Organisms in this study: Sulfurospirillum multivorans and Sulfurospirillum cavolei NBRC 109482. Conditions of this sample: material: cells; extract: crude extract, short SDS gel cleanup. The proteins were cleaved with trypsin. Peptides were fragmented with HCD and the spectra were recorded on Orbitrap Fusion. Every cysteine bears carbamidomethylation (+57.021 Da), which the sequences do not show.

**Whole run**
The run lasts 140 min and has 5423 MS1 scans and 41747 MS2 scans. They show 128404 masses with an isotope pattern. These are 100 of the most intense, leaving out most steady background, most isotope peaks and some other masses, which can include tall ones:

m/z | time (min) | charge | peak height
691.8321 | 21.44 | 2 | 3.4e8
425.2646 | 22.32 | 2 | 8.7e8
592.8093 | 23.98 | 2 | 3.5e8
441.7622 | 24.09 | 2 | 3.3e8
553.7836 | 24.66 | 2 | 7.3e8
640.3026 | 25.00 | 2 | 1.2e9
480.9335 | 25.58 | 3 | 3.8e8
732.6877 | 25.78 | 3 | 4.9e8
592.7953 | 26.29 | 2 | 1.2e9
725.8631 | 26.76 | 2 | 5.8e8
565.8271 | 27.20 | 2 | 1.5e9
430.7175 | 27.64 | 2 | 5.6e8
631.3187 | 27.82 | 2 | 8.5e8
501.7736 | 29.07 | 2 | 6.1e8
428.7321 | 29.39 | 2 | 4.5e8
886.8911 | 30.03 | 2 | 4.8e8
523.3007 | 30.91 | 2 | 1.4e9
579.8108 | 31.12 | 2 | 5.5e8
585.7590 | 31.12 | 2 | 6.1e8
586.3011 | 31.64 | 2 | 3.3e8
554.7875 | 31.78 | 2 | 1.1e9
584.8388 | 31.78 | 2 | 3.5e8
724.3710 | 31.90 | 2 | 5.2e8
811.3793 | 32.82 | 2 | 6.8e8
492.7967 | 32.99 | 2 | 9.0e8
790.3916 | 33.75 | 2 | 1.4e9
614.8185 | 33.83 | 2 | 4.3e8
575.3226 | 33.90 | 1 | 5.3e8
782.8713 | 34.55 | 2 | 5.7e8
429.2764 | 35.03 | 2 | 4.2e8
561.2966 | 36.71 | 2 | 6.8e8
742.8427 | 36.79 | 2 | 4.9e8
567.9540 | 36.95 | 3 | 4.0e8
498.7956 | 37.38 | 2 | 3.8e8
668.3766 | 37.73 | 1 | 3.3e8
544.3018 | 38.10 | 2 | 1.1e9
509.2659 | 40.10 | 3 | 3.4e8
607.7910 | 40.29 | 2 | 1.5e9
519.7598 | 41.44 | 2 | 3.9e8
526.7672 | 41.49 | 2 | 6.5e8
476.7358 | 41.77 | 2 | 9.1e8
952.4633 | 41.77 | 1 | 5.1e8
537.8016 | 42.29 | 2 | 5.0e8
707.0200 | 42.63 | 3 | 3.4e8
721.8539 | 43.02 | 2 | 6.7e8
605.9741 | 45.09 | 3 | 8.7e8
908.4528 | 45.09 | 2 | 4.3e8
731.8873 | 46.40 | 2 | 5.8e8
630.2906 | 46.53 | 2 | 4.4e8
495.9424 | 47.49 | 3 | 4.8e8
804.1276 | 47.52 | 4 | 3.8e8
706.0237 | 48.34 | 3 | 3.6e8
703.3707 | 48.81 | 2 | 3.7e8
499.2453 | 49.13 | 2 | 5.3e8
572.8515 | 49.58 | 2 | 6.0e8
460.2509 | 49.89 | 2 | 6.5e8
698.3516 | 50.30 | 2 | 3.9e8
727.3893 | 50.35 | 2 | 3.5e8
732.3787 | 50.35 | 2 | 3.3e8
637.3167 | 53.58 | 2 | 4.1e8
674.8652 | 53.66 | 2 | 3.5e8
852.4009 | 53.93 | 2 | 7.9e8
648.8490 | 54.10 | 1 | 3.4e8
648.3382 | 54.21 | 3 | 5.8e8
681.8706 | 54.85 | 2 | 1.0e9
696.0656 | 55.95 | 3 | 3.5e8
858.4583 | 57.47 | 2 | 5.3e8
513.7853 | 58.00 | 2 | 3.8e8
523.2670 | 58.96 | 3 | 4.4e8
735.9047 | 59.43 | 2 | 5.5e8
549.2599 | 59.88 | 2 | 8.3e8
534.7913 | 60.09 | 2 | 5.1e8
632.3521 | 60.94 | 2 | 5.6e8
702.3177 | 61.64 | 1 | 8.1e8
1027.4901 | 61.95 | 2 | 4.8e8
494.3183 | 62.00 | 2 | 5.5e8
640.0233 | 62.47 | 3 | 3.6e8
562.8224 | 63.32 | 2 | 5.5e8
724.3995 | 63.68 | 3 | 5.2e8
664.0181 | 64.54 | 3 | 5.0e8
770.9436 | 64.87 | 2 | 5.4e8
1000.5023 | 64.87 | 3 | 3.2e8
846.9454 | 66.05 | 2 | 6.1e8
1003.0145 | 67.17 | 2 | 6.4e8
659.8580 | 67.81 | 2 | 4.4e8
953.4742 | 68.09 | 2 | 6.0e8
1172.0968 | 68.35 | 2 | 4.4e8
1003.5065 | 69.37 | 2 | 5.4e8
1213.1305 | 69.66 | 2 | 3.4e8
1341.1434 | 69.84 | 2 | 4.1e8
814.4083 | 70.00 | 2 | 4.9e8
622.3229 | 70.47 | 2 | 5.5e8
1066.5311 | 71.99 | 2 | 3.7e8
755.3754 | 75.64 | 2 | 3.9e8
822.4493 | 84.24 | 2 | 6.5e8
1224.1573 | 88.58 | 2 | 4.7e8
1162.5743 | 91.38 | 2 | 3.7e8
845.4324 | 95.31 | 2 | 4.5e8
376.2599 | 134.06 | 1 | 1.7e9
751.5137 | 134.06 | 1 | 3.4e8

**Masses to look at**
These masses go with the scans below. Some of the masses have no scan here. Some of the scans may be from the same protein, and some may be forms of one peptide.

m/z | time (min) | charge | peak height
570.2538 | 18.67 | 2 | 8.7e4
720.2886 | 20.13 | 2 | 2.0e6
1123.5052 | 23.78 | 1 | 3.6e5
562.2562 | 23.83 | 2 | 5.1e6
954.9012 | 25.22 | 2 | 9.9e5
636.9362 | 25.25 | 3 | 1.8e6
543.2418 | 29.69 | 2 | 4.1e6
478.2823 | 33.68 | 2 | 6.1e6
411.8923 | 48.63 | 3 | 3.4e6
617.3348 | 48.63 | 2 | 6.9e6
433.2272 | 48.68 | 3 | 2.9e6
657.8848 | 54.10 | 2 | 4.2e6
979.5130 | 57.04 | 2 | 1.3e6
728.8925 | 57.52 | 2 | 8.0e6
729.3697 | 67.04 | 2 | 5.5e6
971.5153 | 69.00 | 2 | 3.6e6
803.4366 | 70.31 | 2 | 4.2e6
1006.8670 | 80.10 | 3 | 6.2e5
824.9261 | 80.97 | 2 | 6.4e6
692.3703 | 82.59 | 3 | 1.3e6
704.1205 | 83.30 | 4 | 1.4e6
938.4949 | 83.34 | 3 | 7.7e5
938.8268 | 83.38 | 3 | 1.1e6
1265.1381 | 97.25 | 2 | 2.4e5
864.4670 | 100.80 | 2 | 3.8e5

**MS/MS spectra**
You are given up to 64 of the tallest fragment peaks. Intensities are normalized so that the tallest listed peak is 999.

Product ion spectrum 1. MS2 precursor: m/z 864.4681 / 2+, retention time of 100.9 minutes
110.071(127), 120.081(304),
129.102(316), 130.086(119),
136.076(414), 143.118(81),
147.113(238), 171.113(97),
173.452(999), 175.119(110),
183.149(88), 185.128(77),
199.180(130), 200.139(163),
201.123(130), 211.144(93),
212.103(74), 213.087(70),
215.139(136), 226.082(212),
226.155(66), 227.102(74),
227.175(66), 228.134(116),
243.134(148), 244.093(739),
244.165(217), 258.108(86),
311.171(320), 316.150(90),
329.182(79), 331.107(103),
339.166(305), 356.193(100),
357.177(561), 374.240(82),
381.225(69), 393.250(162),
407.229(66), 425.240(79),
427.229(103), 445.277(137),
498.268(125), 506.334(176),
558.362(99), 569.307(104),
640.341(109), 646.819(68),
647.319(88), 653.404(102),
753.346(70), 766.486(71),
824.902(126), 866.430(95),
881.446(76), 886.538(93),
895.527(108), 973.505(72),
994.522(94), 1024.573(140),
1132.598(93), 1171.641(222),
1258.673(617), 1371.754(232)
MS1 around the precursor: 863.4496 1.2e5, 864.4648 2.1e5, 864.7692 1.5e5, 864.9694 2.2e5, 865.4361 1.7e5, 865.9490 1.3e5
Matched peaks:
m/z 147.11: y1
m/z 393.25: y3
m/z 506.33: y4
m/z 653.40: y5
m/z 766.49: y6
m/z 895.53: y7
m/z 1024.57: y8
m/z 1171.64: y9
m/z 1258.67: y10
m/z 1371.75: y11
m/z 244.09: b2
m/z 357.18: b3
m/z 129.10: y1-H2O
m/z 130.09: y1-NH3
m/z 226.08: b2-H2O
m/z 339.17: b3-H2O
m/z 329.18: a3
m/z 199.18: LL-CO internal
m/z 200.14: NL-CO internal
m/z 201.12: LS internal
m/z 227.18: LL internal
m/z 228.13: NL internal
m/z 120.08: Imm-F
Peptide: ENLLSFEELFLFVK (99%)
Likely also present: ELLSAAQM[+15.9949]IGEEMSEATNLIANIK (3+, m/z 864.77): b2 243.13, y3 374.24, y4 445.28, y5 558.36, y8 886.54, b9 973.51

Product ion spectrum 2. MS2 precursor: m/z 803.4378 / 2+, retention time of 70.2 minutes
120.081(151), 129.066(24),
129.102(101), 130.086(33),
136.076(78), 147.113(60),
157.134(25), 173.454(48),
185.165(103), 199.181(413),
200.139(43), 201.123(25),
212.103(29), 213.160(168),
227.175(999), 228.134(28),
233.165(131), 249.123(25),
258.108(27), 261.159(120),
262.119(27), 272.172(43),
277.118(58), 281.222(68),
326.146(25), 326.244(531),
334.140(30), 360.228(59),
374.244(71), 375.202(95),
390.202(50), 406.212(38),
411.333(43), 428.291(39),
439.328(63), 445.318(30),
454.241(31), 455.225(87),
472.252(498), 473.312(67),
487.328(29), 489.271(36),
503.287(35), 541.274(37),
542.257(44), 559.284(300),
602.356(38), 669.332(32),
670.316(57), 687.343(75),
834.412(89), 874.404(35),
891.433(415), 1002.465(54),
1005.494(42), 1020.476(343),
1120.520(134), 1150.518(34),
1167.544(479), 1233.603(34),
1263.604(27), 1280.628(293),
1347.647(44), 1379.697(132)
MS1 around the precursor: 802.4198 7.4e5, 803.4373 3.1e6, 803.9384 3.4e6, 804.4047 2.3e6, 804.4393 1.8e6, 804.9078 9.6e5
Matched peaks:
m/z 147.11: y1
m/z 261.16: y2
m/z 375.20: y3
m/z 472.25: y4
m/z 559.28: y5
m/z 687.34: y6
m/z 834.41: y7
m/z 891.43: y8
m/z 1020.48: y9
m/z 1167.54: y10
m/z 1280.63: y11
m/z 1379.70: y12
m/z 227.18: b2
m/z 326.24: b3
m/z 439.33: b4
m/z 129.10: y1-H2O
m/z 130.09: y1-NH3
m/z 454.24: y4-H2O
m/z 455.23: y4-NH3
m/z 541.27: y5-H2O
m/z 542.26: y5-NH3
m/z 669.33: y6-H2O
m/z 670.32: y6-NH3
m/z 874.40: y8-NH3
m/z 1002.47: y9-H2O
m/z 1150.52: y10-NH3
m/z 1263.60: y11-NH3
m/z 199.18: a2
m/z 411.33: a4
m/z 185.17: LV-CO internal
m/z 212.10: PN internal
m/z 213.16: LV internal
m/z 249.12: FE-CO internal
m/z 277.12: FE internal
m/z 326.15: PNN internal
m/z 334.14: FEG internal
m/z 360.23: VLF internal
m/z 390.20: LFE internal
m/z 473.31: LVLF internal
m/z 489.27: VLFE internal
m/z 120.08: Imm-F
Peptide: ILVLFEGFQSPNNK (99%)
Likely also present: LFNIDIEEEVMQK (2+, m/z 804.40): y3 406.21, y8 1005.49, y9 1120.52, y10 1233.60, y11 1347.65

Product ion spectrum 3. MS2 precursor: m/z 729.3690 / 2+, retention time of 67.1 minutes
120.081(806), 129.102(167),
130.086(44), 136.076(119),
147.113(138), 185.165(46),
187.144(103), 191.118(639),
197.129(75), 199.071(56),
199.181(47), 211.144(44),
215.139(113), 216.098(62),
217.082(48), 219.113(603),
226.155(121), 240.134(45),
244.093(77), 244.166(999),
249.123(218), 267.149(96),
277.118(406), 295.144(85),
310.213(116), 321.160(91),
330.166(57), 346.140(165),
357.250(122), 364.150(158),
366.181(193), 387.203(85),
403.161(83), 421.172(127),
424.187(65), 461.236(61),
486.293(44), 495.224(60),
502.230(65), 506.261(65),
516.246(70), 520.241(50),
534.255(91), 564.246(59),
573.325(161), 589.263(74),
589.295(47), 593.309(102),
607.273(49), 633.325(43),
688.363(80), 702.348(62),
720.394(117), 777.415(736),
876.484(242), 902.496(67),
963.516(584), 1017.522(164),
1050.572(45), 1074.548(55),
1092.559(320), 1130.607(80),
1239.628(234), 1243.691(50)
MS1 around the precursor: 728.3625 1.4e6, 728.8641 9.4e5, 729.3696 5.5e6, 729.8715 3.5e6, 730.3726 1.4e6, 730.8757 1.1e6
Matched peaks:
m/z 147.11: y1
m/z 244.17: y2
m/z 357.25: y3
m/z 486.29: y4
m/z 573.33: y5
m/z 720.39: y6
m/z 777.42: y7
m/z 876.48: y8
m/z 963.52: y9
m/z 1092.56: y10
m/z 1239.63: y11
m/z 219.11: b2
m/z 366.18: b3
m/z 495.22: b4
m/z 129.10: y1-H2O
m/z 130.09: y1-NH3
m/z 226.16: y2-H2O
m/z 1074.55: y10-H2O
m/z 564.25: b5-H2O
m/z 191.12: a2
m/z 199.07: ES-H2O internal
m/z 211.14: IP internal
m/z 217.08: ES internal
m/z 249.12: FE-CO internal
m/z 267.15: FF-CO internal
m/z 277.12: FE internal
m/z 295.14: FF internal
m/z 330.17: SEI internal
m/z 346.14: FES-H2O internal
m/z 364.15: FES internal
m/z 421.17: GFSE internal
m/z 424.19: FFE internal
m/z 120.08: Imm-F
Peptide: AFFESVGFSEIPK (99%)
Likely also present: ITLLDTLVQGEGAK (2+, m/z 729.41): b2 215.14, y5 461.24, y6 589.30, y7 688.36, y9 902.50, y10 1017.52, y11 1130.61, y12 1243.69

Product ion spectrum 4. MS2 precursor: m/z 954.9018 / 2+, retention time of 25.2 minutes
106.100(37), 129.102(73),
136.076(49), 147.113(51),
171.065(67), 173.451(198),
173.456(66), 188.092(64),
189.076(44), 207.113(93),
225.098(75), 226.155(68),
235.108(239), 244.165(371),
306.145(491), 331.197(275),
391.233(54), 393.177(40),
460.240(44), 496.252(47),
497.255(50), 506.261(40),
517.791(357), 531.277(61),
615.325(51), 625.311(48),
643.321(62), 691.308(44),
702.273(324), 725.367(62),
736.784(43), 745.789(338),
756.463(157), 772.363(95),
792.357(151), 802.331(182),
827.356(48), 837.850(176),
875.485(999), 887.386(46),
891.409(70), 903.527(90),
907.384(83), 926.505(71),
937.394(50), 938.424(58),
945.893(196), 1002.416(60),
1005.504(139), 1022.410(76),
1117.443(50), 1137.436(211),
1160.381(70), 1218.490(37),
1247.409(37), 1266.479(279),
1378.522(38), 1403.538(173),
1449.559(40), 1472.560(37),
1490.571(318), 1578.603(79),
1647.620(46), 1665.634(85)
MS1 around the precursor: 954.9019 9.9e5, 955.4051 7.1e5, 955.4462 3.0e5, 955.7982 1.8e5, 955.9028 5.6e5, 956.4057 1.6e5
Matched peaks:
m/z 147.11: y1
m/z 244.17: y2
m/z 331.20: y3
m/z 460.24: y4
m/z 531.28: y5
m/z 691.31: y6
m/z 792.36: y7
m/z 907.38: y8
m/z 1022.41: y9
m/z 1137.44: y10
m/z 1266.48: y11
m/z 1403.54: y12
m/z 702.27: y12²⁺
m/z 1490.57: y13
m/z 745.79: y13²⁺
m/z 802.33: y14²⁺
m/z 837.85: y15²⁺
m/z 235.11: b2
m/z 306.15: b3
m/z 506.26: b5
m/z 643.32: b6
m/z 772.36: b7
m/z 887.39: b8
m/z 1002.42: b9
m/z 1117.44: b10
m/z 1218.49: b11
m/z 1378.52: b12
m/z 1449.56: b13
m/z 1578.60: b14
m/z 1665.63: b15
m/z 129.10: y1-H2O
m/z 226.16: y2-H2O
m/z 1472.56: y13-H2O
m/z 736.78: y13-H2O²⁺
m/z 625.31: b6-H2O
m/z 1647.62: b15-H2O
m/z 207.11: a2
m/z 615.33: a6
m/z 945.89: precursor-H2O²⁺
m/z 225.10: SH internal
m/z 136.08: Imm-Y
Peptide: AYAISHEDDDTCAESPK (99%)

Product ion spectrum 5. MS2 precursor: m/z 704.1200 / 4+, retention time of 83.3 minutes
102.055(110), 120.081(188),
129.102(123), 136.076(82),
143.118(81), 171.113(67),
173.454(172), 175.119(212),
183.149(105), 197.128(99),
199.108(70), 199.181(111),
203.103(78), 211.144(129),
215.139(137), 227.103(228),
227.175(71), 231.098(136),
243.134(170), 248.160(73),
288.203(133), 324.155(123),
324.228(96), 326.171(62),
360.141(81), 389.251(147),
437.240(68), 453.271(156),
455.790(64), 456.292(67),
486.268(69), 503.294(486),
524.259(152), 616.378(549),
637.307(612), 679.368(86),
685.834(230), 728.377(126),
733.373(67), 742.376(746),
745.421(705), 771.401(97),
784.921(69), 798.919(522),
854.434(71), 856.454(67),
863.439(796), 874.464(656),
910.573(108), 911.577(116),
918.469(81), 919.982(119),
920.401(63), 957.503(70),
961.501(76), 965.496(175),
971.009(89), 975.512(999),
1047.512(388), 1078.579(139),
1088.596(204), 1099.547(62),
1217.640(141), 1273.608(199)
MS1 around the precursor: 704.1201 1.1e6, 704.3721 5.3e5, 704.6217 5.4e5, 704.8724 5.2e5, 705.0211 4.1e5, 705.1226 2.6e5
Matched peaks:
m/z 175.12: y1
m/z 288.20: y2
m/z 389.25: y3
m/z 503.29: y4
m/z 616.38: y5
m/z 745.42: y6
m/z 874.46: y7
m/z 975.51: y8
m/z 1088.60: y9
m/z 1217.64: y10
m/z 771.40: b6
m/z 918.47: b7
m/z 1047.51: b8
m/z 524.26: b8²⁺
m/z 1273.61: b10
m/z 637.31: b10²⁺
m/z 685.83: b11²⁺
m/z 742.38: b12²⁺
m/z 798.92: b13²⁺
m/z 863.44: b14²⁺
m/z 919.98: b15²⁺
m/z 1099.55: b18²⁺
m/z 733.37: b18³⁺
m/z 486.27: y4-NH3
m/z 856.45: y7-H2O
m/z 957.50: y8-H2O
m/z 854.43: b14-H2O²⁺
m/z 961.50: b16-H2O²⁺
m/z 183.15: PL-CO internal
m/z 197.13: IT-H2O internal
m/z 199.11: EP-CO internal
m/z 199.18: LL-CO internal
m/z 203.10: TE-CO internal
m/z 211.14: PL internal
m/z 215.14: IT internal
m/z 227.10: EP internal
m/z 227.18: LL internal
m/z 231.10: TE internal
m/z 243.13: LE internal
m/z 324.16: PEP internal
m/z 324.23: PLL internal
m/z 360.14: TEE internal
m/z 437.24: PEPL internal
m/z 453.27: EPLL internal
m/z 679.37: PEPLLE internal
m/z 102.06: Imm-E
m/z 120.08: Imm-F
Peptide: KREEVEFEPEPLLEITEEINTIR (99%)

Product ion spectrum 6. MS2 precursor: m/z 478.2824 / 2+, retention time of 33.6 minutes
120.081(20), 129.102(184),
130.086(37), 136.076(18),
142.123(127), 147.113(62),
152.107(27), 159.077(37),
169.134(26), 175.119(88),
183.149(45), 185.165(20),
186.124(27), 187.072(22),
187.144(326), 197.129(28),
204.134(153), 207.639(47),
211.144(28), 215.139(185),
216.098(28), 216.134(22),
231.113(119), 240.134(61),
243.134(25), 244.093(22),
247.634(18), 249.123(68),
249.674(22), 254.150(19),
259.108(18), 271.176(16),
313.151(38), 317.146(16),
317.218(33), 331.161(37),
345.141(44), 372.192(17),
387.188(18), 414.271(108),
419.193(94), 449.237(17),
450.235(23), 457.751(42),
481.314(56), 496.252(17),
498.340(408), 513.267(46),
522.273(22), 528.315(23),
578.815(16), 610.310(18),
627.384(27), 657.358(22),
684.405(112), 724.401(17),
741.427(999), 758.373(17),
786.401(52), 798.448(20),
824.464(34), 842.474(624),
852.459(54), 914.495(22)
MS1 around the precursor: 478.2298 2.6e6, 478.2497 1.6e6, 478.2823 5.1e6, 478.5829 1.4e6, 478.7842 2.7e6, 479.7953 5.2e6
Matched peaks:
m/z 175.12: y1
m/z 498.34: y4
m/z 249.67: y4²⁺
m/z 627.38: y5
m/z 684.41: y6
m/z 741.43: y7
m/z 842.47: y8
m/z 215.14: b2
m/z 271.18: y2-NH3
m/z 481.31: y4-NH3
m/z 724.40: y7-NH3
m/z 824.46: y8-H2O
m/z 197.13: b2-H2O
m/z 254.15: b3-H2O
m/z 187.14: a2
m/z 159.08: TG internal
m/z 183.15: PL-CO internal
m/z 187.07: GE internal
m/z 211.14: PL internal
m/z 216.10: TGG internal
m/z 244.09: GGE internal
m/z 345.14: TGGE internal
Peptide: ITGGEPLLR (99%)

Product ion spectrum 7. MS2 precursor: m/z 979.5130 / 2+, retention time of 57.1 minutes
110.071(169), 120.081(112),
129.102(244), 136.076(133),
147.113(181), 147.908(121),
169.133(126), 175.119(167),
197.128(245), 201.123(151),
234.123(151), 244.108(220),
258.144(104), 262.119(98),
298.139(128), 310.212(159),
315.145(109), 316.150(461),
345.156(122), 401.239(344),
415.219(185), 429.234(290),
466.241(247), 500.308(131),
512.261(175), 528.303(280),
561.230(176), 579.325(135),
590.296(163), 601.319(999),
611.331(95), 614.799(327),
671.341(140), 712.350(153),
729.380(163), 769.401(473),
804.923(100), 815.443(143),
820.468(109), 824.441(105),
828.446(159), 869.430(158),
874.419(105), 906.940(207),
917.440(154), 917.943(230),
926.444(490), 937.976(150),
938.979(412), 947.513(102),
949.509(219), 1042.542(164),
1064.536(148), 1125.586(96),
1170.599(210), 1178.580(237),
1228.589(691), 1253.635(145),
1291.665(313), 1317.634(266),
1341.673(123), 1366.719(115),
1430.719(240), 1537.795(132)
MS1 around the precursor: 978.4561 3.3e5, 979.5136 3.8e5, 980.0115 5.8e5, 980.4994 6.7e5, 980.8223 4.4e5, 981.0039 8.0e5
Matched peaks:
m/z 147.11: y1
m/z 601.32: y5
m/z 729.38: y6
m/z 828.45: y7
m/z 1042.54: y9
m/z 1170.60: y10
m/z 1317.63: y11
m/z 1430.72: y12
m/z 201.12: b2
m/z 316.15: b3
m/z 429.23: b4
m/z 528.30: b5
m/z 129.10: y1-H2O
m/z 258.14: y2-H2O
m/z 712.35: y6-NH3
m/z 1253.64: y11-CH4SO
m/z 1366.72: y12-CH4SO
m/z 298.14: b3-H2O
m/z 401.24: a4
m/z 500.31: a5
m/z 947.51: precursor-CH4SO²⁺
m/z 415.22: SDIV internal
Peptide: LSDIVLM[+15.9949]QDVVQPEVEK (99%)

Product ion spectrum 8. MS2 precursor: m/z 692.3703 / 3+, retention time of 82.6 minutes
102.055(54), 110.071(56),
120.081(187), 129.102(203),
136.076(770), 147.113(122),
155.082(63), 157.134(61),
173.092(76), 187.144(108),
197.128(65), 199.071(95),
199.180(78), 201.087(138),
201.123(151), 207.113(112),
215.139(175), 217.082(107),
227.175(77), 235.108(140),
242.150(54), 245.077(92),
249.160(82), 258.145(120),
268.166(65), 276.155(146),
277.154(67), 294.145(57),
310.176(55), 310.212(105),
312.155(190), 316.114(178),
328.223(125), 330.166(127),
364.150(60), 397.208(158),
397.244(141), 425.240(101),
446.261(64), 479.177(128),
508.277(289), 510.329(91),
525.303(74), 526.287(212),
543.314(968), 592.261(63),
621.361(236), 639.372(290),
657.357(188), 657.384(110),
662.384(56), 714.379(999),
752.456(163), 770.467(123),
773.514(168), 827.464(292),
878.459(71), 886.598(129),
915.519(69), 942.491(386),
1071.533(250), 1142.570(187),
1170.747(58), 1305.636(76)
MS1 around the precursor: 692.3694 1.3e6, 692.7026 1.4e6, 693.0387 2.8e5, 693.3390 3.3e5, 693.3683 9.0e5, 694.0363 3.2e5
Matched peaks:
m/z 147.11: y1
m/z 276.16: y2
m/z 446.26: y4
m/z 543.31: y5
m/z 657.36: y6
m/z 714.38: y7
m/z 827.46: y8
m/z 942.49: y9
m/z 1071.53: y10
m/z 1142.57: y11
m/z 1305.64: y12
m/z 217.08: b2
m/z 330.17: b3
m/z 657.38: b6
m/z 770.47: b7
m/z 129.10: y1-H2O
m/z 258.15: y2-H2O
m/z 525.30: y5-H2O
m/z 199.07: b2-H2O
m/z 312.16: b3-H2O
m/z 425.24: b4-H2O
m/z 526.29: b5-H2O
m/z 639.37: b6-H2O
m/z 752.46: b7-H2O
m/z 915.52: b8-H2O
m/z 102.06: a1
m/z 155.08: PG internal
m/z 173.09: AE-CO internal
m/z 187.14: IT-CO internal
m/z 197.13: IT-H2O internal
m/z 199.18: II-CO internal
m/z 201.09: AE internal
m/z 201.12: SI internal
m/z 207.11: YA-CO internal
m/z 215.14: IT internal
m/z 227.18: II internal
m/z 235.11: YA internal
m/z 245.08: ED internal
m/z 249.16: LY-CO internal
m/z 268.17: PGI internal
m/z 277.15: LY internal
m/z 310.21: IIT-H2O internal
m/z 316.11: AED internal
m/z 328.22: IIT internal
m/z 364.15: YAE internal
m/z 397.21: PGIE internal
m/z 479.18: YAED internal
m/z 136.08: Imm-Y
Peptide: ESIITLLYAEDIGNPGIEK (99%)

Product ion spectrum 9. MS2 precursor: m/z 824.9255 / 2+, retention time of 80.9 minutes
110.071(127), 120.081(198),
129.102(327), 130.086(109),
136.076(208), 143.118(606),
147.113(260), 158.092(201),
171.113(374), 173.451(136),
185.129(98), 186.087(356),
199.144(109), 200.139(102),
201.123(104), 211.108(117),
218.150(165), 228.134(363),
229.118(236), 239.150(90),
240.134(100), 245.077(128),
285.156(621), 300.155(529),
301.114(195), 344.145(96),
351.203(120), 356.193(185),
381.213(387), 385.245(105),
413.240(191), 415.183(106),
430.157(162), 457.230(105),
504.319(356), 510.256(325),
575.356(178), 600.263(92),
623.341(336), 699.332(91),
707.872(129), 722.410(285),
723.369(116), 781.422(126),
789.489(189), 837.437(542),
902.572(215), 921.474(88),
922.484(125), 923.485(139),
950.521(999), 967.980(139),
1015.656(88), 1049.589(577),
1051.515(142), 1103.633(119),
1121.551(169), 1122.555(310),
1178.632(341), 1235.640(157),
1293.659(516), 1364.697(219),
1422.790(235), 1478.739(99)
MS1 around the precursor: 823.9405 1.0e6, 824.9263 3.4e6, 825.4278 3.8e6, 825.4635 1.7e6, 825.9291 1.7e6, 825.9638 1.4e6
Matched peaks:
m/z 147.11: y1
m/z 218.15: y2
m/z 381.21: y3
m/z 510.26: y4
m/z 623.34: y5
m/z 722.41: y6
m/z 837.44: y7
m/z 950.52: y8
m/z 1049.59: y9
m/z 1178.63: y10
m/z 1293.66: y11
m/z 1364.70: y12
m/z 1478.74: y13
m/z 171.11: b2
m/z 285.16: b3
m/z 356.19: b4
m/z 600.26: b6
m/z 699.33: b7
m/z 129.10: y1-H2O
m/z 130.09: y1-NH3
m/z 200.14: y2-H2O
m/z 201.12: y2-NH3
m/z 143.12: a2
m/z 158.09: NA-CO internal
m/z 186.09: NA internal
m/z 211.11: EV-H2O internal
m/z 228.13: IN internal
m/z 229.12: EV internal
m/z 245.08: DE internal
m/z 301.11: NAD internal
m/z 344.15: DEV internal
m/z 415.18: ADEV internal
m/z 430.16: NADE internal
m/z 457.23: DEVL internal
m/z 136.08: Imm-Y
Peptide: GINADEVLDVLEYAK (99%)

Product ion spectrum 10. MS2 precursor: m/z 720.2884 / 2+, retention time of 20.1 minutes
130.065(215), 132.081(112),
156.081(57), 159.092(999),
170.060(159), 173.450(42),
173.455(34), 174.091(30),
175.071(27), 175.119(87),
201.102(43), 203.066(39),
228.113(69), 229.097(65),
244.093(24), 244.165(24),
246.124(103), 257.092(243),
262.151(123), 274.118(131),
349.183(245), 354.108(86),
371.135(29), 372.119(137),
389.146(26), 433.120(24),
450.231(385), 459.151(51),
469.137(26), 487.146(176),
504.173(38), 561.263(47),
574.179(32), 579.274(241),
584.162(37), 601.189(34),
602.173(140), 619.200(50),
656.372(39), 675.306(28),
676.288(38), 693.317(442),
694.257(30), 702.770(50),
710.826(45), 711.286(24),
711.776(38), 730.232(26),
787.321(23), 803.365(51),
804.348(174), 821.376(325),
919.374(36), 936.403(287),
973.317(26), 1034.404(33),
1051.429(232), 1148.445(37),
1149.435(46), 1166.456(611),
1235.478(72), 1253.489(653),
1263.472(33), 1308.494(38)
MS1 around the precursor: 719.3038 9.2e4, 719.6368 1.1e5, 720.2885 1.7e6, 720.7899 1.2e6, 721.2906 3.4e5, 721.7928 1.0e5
Matched peaks:
m/z 175.12: y1
m/z 262.15: y2
m/z 349.18: y3
m/z 450.23: y4
m/z 579.27: y5
m/z 693.32: y6
m/z 821.38: y7
m/z 936.40: y8
m/z 1051.43: y9
m/z 1166.46: y10
m/z 1253.49: y11
m/z 274.12: b2
m/z 389.15: b3
m/z 504.17: b4
m/z 619.20: b5
m/z 561.26: y5-H2O
m/z 675.31: y6-H2O
m/z 676.29: y6-NH3
m/z 803.37: y7-H2O
m/z 804.35: y7-NH3
m/z 919.37: y8-NH3
m/z 1034.40: y9-NH3
m/z 1148.45: y10-H2O
m/z 1149.44: y10-NH3
m/z 1235.48: y11-H2O
m/z 371.14: b3-H2O
m/z 601.19: b5-H2O
m/z 730.23: b6-NH3
m/z 973.32: b8-NH3
m/z 246.12: a2
m/z 711.29: precursor-H2O²⁺
m/z 711.78: precursor-NH3²⁺
m/z 175.07: SS internal
m/z 203.07: SD internal
m/z 244.09: DQ internal
m/z 433.12: SDDD internal
m/z 159.09: Imm-W
Peptide: WSDDDQNETSSR (99%)

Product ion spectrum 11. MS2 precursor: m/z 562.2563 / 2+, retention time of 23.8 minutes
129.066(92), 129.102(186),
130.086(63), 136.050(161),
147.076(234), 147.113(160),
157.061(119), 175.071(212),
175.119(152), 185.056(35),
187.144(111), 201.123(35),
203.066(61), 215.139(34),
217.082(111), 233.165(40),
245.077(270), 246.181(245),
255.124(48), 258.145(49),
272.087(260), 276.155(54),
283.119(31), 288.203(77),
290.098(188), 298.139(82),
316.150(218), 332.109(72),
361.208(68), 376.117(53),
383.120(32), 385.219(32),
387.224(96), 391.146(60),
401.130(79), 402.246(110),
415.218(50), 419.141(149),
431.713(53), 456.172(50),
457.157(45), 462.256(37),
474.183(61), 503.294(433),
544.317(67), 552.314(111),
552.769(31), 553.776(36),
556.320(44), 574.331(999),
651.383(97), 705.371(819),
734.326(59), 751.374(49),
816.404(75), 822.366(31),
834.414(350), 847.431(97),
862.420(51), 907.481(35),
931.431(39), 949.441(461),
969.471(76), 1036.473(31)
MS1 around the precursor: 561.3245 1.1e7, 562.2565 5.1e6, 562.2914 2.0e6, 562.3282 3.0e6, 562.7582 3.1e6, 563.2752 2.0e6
Matched peaks:
m/z 175.12: y1
m/z 288.20: y2
m/z 402.25: y3
m/z 503.29: y4
m/z 574.33: y5
m/z 705.37: y6
m/z 834.41: y7
m/z 949.44: y8
m/z 1036.47: y9
m/z 175.07: b2
m/z 290.10: b3
m/z 419.14: b4
m/z 385.22: y3-NH3
m/z 556.32: y5-H2O
m/z 816.40: y7-H2O
m/z 931.43: y8-H2O
m/z 157.06: b2-H2O
m/z 272.09: b3-H2O
m/z 401.13: b4-H2O
m/z 147.08: a2
m/z 391.15: a4
m/z 185.06: SD-H2O internal
m/z 203.07: SD internal
m/z 217.08: DE-CO internal
m/z 245.08: DE internal
m/z 332.11: SDE internal
m/z 376.12: DEM internal
Peptide: SSDEMATNIR (99%)

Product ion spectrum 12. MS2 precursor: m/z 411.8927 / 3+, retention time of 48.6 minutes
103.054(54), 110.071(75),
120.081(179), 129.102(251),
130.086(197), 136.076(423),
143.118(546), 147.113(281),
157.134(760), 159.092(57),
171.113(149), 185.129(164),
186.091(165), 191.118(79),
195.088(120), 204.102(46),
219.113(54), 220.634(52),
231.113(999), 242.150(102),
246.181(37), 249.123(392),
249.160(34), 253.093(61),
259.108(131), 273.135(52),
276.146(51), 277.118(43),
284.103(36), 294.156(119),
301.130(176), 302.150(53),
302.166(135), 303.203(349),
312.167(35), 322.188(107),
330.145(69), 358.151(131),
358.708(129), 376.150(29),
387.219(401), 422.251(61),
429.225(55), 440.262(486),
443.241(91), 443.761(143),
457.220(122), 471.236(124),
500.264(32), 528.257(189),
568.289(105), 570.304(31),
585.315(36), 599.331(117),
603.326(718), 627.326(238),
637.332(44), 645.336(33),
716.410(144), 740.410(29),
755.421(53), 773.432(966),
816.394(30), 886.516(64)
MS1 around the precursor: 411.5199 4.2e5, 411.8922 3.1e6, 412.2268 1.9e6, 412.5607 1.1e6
Matched peaks:
m/z 147.11: y1
m/z 246.18: y2
m/z 303.20: y3
m/z 440.26: y4
m/z 220.63: y4²⁺
m/z 603.33: y5
m/z 302.17: y5²⁺
m/z 716.41: y6
m/z 358.71: y6²⁺
m/z 773.43: y7
m/z 387.22: y7²⁺
m/z 886.52: y8
m/z 443.76: y8²⁺
m/z 277.12: b2
m/z 129.10: y1-H2O
m/z 130.09: y1-NH3
m/z 422.25: y4-H2O
m/z 259.11: b2-H2O
m/z 330.15: b3-H2O
m/z 249.12: a2
m/z 143.12: LG-CO internal
m/z 157.13: AL-CO internal
m/z 171.11: LG internal
m/z 185.13: AL internal
m/z 191.12: FA-CO internal
m/z 195.09: HG internal
m/z 219.11: FA internal
m/z 242.15: ALG internal
m/z 273.14: YH-CO internal
m/z 294.16: HGV internal
m/z 301.13: YH internal
m/z 358.15: YHG internal
m/z 457.22: YHGV internal
m/z 471.24: GLYH internal
m/z 110.07: Imm-H
m/z 120.08: Imm-F
m/z 136.08: Imm-Y
Peptide: EFALGLYHGVK (99%)

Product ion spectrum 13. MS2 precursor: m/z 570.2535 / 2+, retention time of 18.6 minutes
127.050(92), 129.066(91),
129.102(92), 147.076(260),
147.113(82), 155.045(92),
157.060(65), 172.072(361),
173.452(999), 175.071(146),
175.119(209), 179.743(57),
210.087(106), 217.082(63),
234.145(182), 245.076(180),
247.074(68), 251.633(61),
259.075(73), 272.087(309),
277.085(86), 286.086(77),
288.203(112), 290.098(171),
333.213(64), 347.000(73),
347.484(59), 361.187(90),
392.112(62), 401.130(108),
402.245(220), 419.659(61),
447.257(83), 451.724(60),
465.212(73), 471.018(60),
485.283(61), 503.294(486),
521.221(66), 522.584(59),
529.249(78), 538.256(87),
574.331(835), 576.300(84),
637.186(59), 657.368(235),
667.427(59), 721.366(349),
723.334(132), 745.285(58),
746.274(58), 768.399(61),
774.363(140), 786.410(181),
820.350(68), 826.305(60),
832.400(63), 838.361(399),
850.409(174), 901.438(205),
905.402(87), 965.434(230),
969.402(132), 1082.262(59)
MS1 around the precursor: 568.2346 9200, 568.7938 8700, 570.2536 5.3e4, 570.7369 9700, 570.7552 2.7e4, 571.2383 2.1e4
Relative to scan 11, the neutral mass is about 15.99 Da heavier. The peaks in common include scan 11's b2, b3, y1, y2, y3, y4 and y5. Moved by the same mass: that scan's y6 to 721.37, y7 to 850.41, y8 to 965.43.
Matched peaks:
m/z 175.12: y1
m/z 288.20: y2
m/z 402.25: y3
m/z 503.29: y4
m/z 574.33: y5
m/z 721.37: y6
m/z 361.19: y6²⁺
m/z 850.41: y7
m/z 965.43: y8
m/z 175.07: b2
m/z 290.10: b3
m/z 485.28: y4-H2O
m/z 657.37: y6-CH4SO
m/z 786.41: y7-CH4SO
m/z 832.40: y7-H2O
m/z 901.44: y8-CH4SO
m/z 157.06: b2-H2O
m/z 272.09: b3-H2O
m/z 401.13: b4-H2O
m/z 147.08: a2
m/z 538.26: precursor-CH4SO²⁺
m/z 217.08: DE-CO internal
m/z 245.08: DE internal
m/z 259.08: EM[+15.9949]-H2O internal
m/z 277.09: EM[+15.9949] internal
m/z 392.11: DEM[+15.9949] internal
Peptide: SSDEM[+15.9949]ATNIR (99%)

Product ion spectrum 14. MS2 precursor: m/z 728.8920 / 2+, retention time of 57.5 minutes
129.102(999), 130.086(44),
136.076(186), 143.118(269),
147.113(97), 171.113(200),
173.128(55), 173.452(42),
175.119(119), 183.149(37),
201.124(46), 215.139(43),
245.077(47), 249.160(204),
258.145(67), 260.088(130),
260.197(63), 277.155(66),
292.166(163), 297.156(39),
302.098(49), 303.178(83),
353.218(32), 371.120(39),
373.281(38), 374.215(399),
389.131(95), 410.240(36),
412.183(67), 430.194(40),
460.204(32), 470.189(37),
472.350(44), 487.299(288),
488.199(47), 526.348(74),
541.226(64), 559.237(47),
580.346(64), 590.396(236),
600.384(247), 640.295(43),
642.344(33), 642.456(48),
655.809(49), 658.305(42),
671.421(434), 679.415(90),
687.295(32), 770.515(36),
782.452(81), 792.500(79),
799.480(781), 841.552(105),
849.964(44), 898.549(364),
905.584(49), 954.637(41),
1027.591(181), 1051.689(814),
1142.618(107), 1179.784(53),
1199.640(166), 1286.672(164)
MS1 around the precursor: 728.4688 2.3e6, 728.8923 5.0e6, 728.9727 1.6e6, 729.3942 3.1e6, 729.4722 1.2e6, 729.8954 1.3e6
Matched peaks:
m/z 175.12: y1
m/z 303.18: y2
m/z 374.22: y3
m/z 487.30: y4
m/z 600.38: y5
m/z 671.42: y6
m/z 799.48: y7
m/z 898.55: y8
m/z 1027.59: y9
m/z 1142.62: y10
m/z 1199.64: y11
m/z 1286.67: y12
m/z 171.11: b2
m/z 258.15: b3
m/z 430.19: b5
m/z 559.24: b6
m/z 658.31: b7
m/z 782.45: y7-NH3
m/z 297.16: b4-H2O
m/z 412.18: b5-H2O
m/z 541.23: b6-H2O
m/z 640.30: b7-H2O
m/z 143.12: a2
m/z 173.13: LS-CO internal
m/z 201.12: LS internal
m/z 245.08: DE internal
m/z 260.09: SGD internal
m/z 302.10: GDE internal
m/z 389.13: SGDE internal
Peptide: GLSGDEVQALIAQR (99%)

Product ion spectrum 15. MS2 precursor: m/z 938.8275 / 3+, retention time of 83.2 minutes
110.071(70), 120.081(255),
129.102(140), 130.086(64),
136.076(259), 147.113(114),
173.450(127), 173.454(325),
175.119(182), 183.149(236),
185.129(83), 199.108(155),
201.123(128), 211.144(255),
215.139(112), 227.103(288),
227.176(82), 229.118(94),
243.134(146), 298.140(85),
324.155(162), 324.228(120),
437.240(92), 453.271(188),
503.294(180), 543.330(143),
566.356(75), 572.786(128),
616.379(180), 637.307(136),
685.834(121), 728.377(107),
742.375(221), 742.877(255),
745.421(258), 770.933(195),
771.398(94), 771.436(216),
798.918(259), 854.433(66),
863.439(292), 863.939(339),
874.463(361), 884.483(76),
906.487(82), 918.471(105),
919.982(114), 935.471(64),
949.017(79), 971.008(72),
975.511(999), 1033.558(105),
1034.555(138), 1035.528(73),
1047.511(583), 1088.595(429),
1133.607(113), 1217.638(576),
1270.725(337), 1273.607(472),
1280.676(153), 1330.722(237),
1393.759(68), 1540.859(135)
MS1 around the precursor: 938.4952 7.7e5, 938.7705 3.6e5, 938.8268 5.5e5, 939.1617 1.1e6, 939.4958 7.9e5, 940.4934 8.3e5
Matched peaks:
m/z 175.12: y1
m/z 503.29: y4
m/z 616.38: y5
m/z 745.42: y6
m/z 874.46: y7
m/z 975.51: y8
m/z 1088.60: y9
m/z 1217.64: y10
m/z 1330.72: y11
m/z 1540.86: y13
m/z 770.93: y13²⁺
m/z 771.40: b6
m/z 918.47: b7
m/z 1047.51: b8
m/z 572.79: b9²⁺
m/z 1273.61: b10
m/z 637.31: b10²⁺
m/z 685.83: b11²⁺
m/z 742.38: b12²⁺
m/z 798.92: b13²⁺
m/z 863.44: b14²⁺
m/z 919.98: b15²⁺
m/z 854.43: b14-H2O²⁺
m/z 183.15: PL-CO internal
m/z 199.11: EP-CO internal
m/z 201.12: EV-CO internal
m/z 211.14: PL internal
m/z 215.14: IT internal
m/z 227.10: EP internal
m/z 227.18: LL internal
m/z 229.12: EV internal
m/z 243.13: LE internal
m/z 324.16: PEP internal
m/z 324.23: PLL internal
m/z 437.24: PEPL internal
m/z 453.27: EPLL internal
m/z 566.36: PLLEI internal
m/z 120.08: Imm-F
m/z 742.88: b12²⁺ 13C
m/z 771.44: y13²⁺ 13C
m/z 863.94: b14²⁺ 13C
Peptide: KREEVEFEPEPLLEITEEINTIR isolated at M+1 (99%)

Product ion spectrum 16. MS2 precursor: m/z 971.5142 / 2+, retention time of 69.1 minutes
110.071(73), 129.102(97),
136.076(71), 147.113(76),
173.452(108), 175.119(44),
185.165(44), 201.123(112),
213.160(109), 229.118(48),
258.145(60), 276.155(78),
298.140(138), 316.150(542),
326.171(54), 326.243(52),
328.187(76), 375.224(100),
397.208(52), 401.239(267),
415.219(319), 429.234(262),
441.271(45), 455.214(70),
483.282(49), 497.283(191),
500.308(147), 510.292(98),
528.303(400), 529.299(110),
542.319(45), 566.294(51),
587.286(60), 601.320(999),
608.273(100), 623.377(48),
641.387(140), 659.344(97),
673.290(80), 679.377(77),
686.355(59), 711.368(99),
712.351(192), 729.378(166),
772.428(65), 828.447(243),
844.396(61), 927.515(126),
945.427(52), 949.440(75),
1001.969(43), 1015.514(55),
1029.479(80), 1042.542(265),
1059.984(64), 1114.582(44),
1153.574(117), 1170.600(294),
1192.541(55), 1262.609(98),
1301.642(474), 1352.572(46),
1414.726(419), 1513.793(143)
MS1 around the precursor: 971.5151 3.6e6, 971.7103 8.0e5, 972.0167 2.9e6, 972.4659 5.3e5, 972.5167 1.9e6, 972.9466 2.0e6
Against scan 7, the neutral mass is about 16.00 Da lighter. Recurring here: scan 7's b4, b5, y1, y5, y6, y7, y9 and y10. Moved by the same mass: that scan's y11 to 1301.64, y12 to 1414.73.
Matched peaks:
m/z 147.11: y1
m/z 276.16: y2
m/z 375.22: y3
m/z 601.32: y5
m/z 729.38: y6
m/z 828.45: y7
m/z 927.52: y8
m/z 1042.54: y9
m/z 1170.60: y10
m/z 1301.64: y11
m/z 1414.73: y12
m/z 1513.79: y13
m/z 201.12: b2
m/z 316.15: b3
m/z 429.23: b4
m/z 528.30: b5
m/z 641.39: b6
m/z 772.43: b7
m/z 1015.51: b9
m/z 1114.58: b10
m/z 129.10: y1-H2O
m/z 258.15: y2-H2O
m/z 711.37: y6-H2O
m/z 712.35: y6-NH3
m/z 1153.57: y10-NH3
m/z 298.14: b3-H2O
m/z 510.29: b5-H2O
m/z 623.38: b6-H2O
m/z 401.24: a4
m/z 500.31: a5
m/z 185.17: IV-CO internal
m/z 213.16: IV internal
m/z 229.12: DI internal
m/z 326.17: PEV internal
m/z 326.24: IVL internal
m/z 328.19: DIV internal
m/z 415.22: SDIV internal
m/z 441.27: DIVL internal
m/z 455.21: PEVE internal
Peptide: LSDIVLMQDVVQPEVEK (99%)

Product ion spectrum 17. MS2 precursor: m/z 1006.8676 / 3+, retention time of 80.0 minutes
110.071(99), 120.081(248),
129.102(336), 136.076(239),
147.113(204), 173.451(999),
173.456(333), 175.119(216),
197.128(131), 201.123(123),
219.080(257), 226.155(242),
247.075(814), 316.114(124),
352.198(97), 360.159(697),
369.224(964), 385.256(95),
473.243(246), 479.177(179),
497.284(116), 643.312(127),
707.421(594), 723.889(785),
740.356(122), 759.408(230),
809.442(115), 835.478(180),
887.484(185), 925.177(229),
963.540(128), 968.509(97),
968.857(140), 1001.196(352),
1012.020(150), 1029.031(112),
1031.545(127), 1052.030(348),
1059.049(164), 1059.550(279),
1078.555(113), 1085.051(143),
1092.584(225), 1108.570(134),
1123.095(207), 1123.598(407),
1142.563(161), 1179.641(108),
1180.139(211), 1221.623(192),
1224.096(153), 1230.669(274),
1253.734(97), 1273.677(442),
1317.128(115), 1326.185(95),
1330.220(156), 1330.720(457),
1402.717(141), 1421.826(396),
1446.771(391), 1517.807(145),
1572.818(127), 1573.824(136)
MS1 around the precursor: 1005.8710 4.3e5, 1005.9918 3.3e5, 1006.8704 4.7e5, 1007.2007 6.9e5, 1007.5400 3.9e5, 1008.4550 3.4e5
Matched peaks:
m/z 175.12: y1
m/z 369.22: y3
m/z 497.28: y4
m/z 707.42: y6
m/z 835.48: y7
m/z 963.54: y8
m/z 1092.58: y9
m/z 1221.62: y10
m/z 1446.77: y12
m/z 723.89: y12²⁺
m/z 1517.81: y13
m/z 759.41: y13²⁺
m/z 1059.05: y18²⁺
m/z 1123.10: y19²⁺
m/z 1179.64: y20²⁺
m/z 1330.22: y23²⁺
m/z 247.08: b2
m/z 360.16: b3
m/z 473.24: b4
m/z 1031.55: b9
m/z 1273.68: b11
m/z 1402.72: b12
m/z 1572.82: b14
m/z 352.20: y3-NH3
m/z 643.31: b6-H2O
m/z 219.08: a2
m/z 1001.20: precursor-NH3³⁺
m/z 201.12: LS internal
m/z 226.16: PK internal
m/z 740.36: PKEEQQ internal
m/z 1059.55: y18²⁺ 13C
m/z 1123.60: y19²⁺ 13C
m/z 1180.14: y20²⁺ 13C
m/z 1330.72: y23²⁺ 13C
m/z 1573.82: b14 13C
Peptide: DMILSTLKELEEVAPKEEQQPLQPPR (99%)
Likely also present: ADEYIPAPLPLTIELETK (2+, m/z 1007.05): y1 147.11, b3 316.11, b4 479.18, y11 1253.73, y13 1421.83

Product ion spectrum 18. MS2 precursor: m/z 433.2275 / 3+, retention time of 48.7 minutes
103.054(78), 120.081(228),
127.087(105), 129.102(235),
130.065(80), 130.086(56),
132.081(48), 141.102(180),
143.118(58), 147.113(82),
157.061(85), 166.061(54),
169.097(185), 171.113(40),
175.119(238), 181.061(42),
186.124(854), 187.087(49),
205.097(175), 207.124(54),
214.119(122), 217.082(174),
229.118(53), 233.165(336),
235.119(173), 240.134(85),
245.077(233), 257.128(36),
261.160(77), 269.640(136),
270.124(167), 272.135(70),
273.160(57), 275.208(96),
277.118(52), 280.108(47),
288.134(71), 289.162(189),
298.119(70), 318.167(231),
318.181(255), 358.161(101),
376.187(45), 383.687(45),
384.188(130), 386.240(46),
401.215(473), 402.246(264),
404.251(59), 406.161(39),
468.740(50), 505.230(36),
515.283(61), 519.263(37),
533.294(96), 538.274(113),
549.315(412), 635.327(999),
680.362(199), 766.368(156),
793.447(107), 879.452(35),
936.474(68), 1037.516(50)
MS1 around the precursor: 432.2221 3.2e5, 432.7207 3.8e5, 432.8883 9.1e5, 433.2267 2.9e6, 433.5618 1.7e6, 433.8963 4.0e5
Matched peaks:
m/z 147.11: y1
m/z 275.21: y2
m/z 404.25: y3
m/z 533.29: y4
m/z 680.36: y5
m/z 793.45: y6
m/z 1037.52: y8
m/z 519.26: y8²⁺
m/z 261.16: b2
m/z 376.19: b3
m/z 505.23: b4
m/z 129.10: y1-H2O
m/z 130.09: y1-NH3
m/z 386.24: y3-H2O
m/z 515.28: y4-H2O
m/z 233.17: a2
m/z 120.08: Imm-F
Peptide: FIDELFEEKK (99%)
Likely also present: NVFGLMPHPER (3+, m/z 432.89): y1 175.12, b2 214.12, y3 401.22, y4 538.27, y5 635.33, y6 766.37, y7 879.45, y8 936.47

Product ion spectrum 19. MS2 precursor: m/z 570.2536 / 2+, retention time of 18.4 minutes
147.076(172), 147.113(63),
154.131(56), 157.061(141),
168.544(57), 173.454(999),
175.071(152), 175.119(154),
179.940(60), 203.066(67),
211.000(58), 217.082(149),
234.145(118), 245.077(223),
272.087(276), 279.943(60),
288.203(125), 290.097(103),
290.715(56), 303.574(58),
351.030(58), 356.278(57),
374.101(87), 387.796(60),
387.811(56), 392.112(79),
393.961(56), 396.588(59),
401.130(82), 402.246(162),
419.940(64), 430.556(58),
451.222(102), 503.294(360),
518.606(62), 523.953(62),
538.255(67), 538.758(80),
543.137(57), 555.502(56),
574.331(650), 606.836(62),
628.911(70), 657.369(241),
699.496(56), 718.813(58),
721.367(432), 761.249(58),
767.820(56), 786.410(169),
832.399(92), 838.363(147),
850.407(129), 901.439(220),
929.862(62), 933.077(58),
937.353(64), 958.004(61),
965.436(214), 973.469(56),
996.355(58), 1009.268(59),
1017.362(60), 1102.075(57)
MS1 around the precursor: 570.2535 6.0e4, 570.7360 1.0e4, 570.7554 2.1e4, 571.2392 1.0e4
Same precursor as scan 13 and at about the same time. The peaks in common include that scan's y1, y2, y3, y4, y5, y6, y7 and y8.
Matched peaks:
m/z 175.12: y1
m/z 288.20: y2
m/z 402.25: y3
m/z 503.29: y4
m/z 574.33: y5
m/z 721.37: y6
m/z 850.41: y7
m/z 965.44: y8
m/z 175.07: b2
m/z 290.10: b3
m/z 657.37: y6-CH4SO
m/z 786.41: y7-CH4SO
m/z 832.40: y7-H2O
m/z 901.44: y8-CH4SO
m/z 157.06: b2-H2O
m/z 272.09: b3-H2O
m/z 401.13: b4-H2O
m/z 147.08: a2
m/z 538.26: precursor-CH4SO²⁺
m/z 203.07: SD internal
m/z 217.08: DE-CO internal
m/z 245.08: DE internal
m/z 374.10: DEM[+15.9949]-H2O internal
m/z 392.11: DEM[+15.9949] internal
m/z 538.76: precursor-CH4SO²⁺ 13C
Peptide: SSDEM[+15.9949]ATNIR (99%)

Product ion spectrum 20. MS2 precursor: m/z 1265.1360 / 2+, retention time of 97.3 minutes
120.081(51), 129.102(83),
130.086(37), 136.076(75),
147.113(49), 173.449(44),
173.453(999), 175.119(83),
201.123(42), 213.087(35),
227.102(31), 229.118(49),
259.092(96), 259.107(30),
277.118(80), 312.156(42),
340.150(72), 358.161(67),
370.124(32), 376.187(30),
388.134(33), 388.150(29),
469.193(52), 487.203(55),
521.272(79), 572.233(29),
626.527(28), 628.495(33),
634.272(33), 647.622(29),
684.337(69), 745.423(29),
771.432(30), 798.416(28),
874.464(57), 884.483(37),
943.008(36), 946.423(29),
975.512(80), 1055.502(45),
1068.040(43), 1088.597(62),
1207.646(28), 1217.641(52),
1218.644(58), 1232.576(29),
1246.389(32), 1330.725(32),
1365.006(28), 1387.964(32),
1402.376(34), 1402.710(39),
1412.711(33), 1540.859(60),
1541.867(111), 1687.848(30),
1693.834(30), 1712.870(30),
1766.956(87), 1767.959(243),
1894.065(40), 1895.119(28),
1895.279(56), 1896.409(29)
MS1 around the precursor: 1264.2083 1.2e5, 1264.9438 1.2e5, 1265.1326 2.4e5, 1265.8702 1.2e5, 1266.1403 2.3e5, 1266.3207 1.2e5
Compared with scan 5, this peptide measures about 284.19 Da lighter. Shared peaks include that scan's y1, y6, y7, y8, y9 and y10. Moved by the same mass: scan 5's b6 to 487.20 (b4 here), b7 to 634.27 (b5 here).
Matched peaks:
m/z 175.12: y1
m/z 745.42: y6
m/z 874.46: y7
m/z 975.51: y8
m/z 1088.60: y9
m/z 1217.64: y10
m/z 1330.73: y11
m/z 1540.86: y13
m/z 1766.96: y15
m/z 259.09: b2
m/z 358.16: b3
m/z 487.20: b4
m/z 634.27: b5
m/z 340.15: b3-H2O
m/z 469.19: b4-H2O
m/z 376.19: VEF internal
m/z 120.08: Imm-F
m/z 1218.64: y10 13C
Peptide: EEVEFEPEPLLEITEEINTIR (99%)

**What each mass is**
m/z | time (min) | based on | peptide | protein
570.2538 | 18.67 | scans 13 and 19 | SSDEM[+15.9949]ATNIR | N-acetyltransferase (A0AA86AK10)
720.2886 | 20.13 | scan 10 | WSDDDQNETSSR | moaA
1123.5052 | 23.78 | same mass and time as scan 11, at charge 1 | SSDEMATNIR | N-acetyltransferase (A0AA86AK10)
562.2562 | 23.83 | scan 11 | SSDEMATNIR | N-acetyltransferase (A0AA86AK10)
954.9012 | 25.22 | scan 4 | AYAISHEDDDTCAESPK | Campylobacter invasion antigen D C-terminal domain-containing protein (A0AA86E341)
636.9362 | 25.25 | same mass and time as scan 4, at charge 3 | AYAISHEDDDTCAESPK | Campylobacter invasion antigen D C-terminal domain-containing protein (A0AA86E341)
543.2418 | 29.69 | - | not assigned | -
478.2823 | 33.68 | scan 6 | ITGGEPLLR | moaA
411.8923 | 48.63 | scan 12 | EFALGLYHGVK | nusB
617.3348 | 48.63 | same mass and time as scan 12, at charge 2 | EFALGLYHGVK | nusB
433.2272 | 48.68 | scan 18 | FIDELFEEKK | nusB
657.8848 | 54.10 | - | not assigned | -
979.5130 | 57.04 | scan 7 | LSDIVLM[+15.9949]QDVVQPEVEK | N-acetyltransferase (A0AA86AK10)
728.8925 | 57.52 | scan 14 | GLSGDEVQALIAQR | moaA
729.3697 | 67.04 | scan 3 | AFFESVGFSEIPK | N-acetyltransferase (A0AA86AK10)
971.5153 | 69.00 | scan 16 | LSDIVLMQDVVQPEVEK | N-acetyltransferase (A0AA86AK10)
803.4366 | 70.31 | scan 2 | ILVLFEGFQSPNNK | Campylobacter invasion antigen D C-terminal domain-containing protein (A0AA86E341)
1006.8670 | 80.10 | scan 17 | DMILSTLKELEEVAPKEEQQPLQPPR | Campylobacter invasion antigen D C-terminal domain-containing protein (A0AA86E341)
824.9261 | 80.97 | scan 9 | GINADEVLDVLEYAK | moaA
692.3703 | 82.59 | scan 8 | ESIITLLYAEDIGNPGIEK | nusB
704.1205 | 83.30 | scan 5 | KREEVEFEPEPLLEITEEINTIR | Campylobacter invasion antigen D C-terminal domain-containing protein (A0AA86E341)
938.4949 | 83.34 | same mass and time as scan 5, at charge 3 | KREEVEFEPEPLLEITEEINTIR | Campylobacter invasion antigen D C-terminal domain-containing protein (A0AA86E341)
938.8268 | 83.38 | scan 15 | KREEVEFEPEPLLEITEEINTIR isolated at M+1 | Campylobacter invasion antigen D C-terminal domain-containing protein (A0AA86E341)
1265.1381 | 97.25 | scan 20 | EEVEFEPEPLLEITEEINTIR | Campylobacter invasion antigen D C-terminal domain-containing protein (A0AA86E341)
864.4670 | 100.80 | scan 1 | ENLLSFEELFLFVK | moaA

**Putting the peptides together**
- Scans 1, 6, 9, 10 and 14: 5 peptides of Cyclic pyranopterin monophosphate synthase MoaA (moaA, A0AA86E195). These scans cover residues 12-25, 37-45, 135-149, 172-185 and 276-287 of its 294 residues.
- Scans 2, 4, 5, 15, 17 and 20: 5 peptides of Campylobacter invasion antigen D C-terminal domain-containing protein (SMUL_2154, A0AA86E341). These scans cover residues 5-70 and 80-93 of its 125 residues.
- Scans 3, 7, 11, 13, 16 and 19: 3 peptides of N-acetyltransferase (SMUL_0873, A0AA86AK10). These scans cover residues 9-25, 32-41 and 110-122 of its 152 residues.
- Scans 8, 12 and 18: 3 peptides of Transcription antitermination protein NusB (nusB, A0AA86DYV1). These scans cover residues 9-37 and 44-54 of its 135 residues.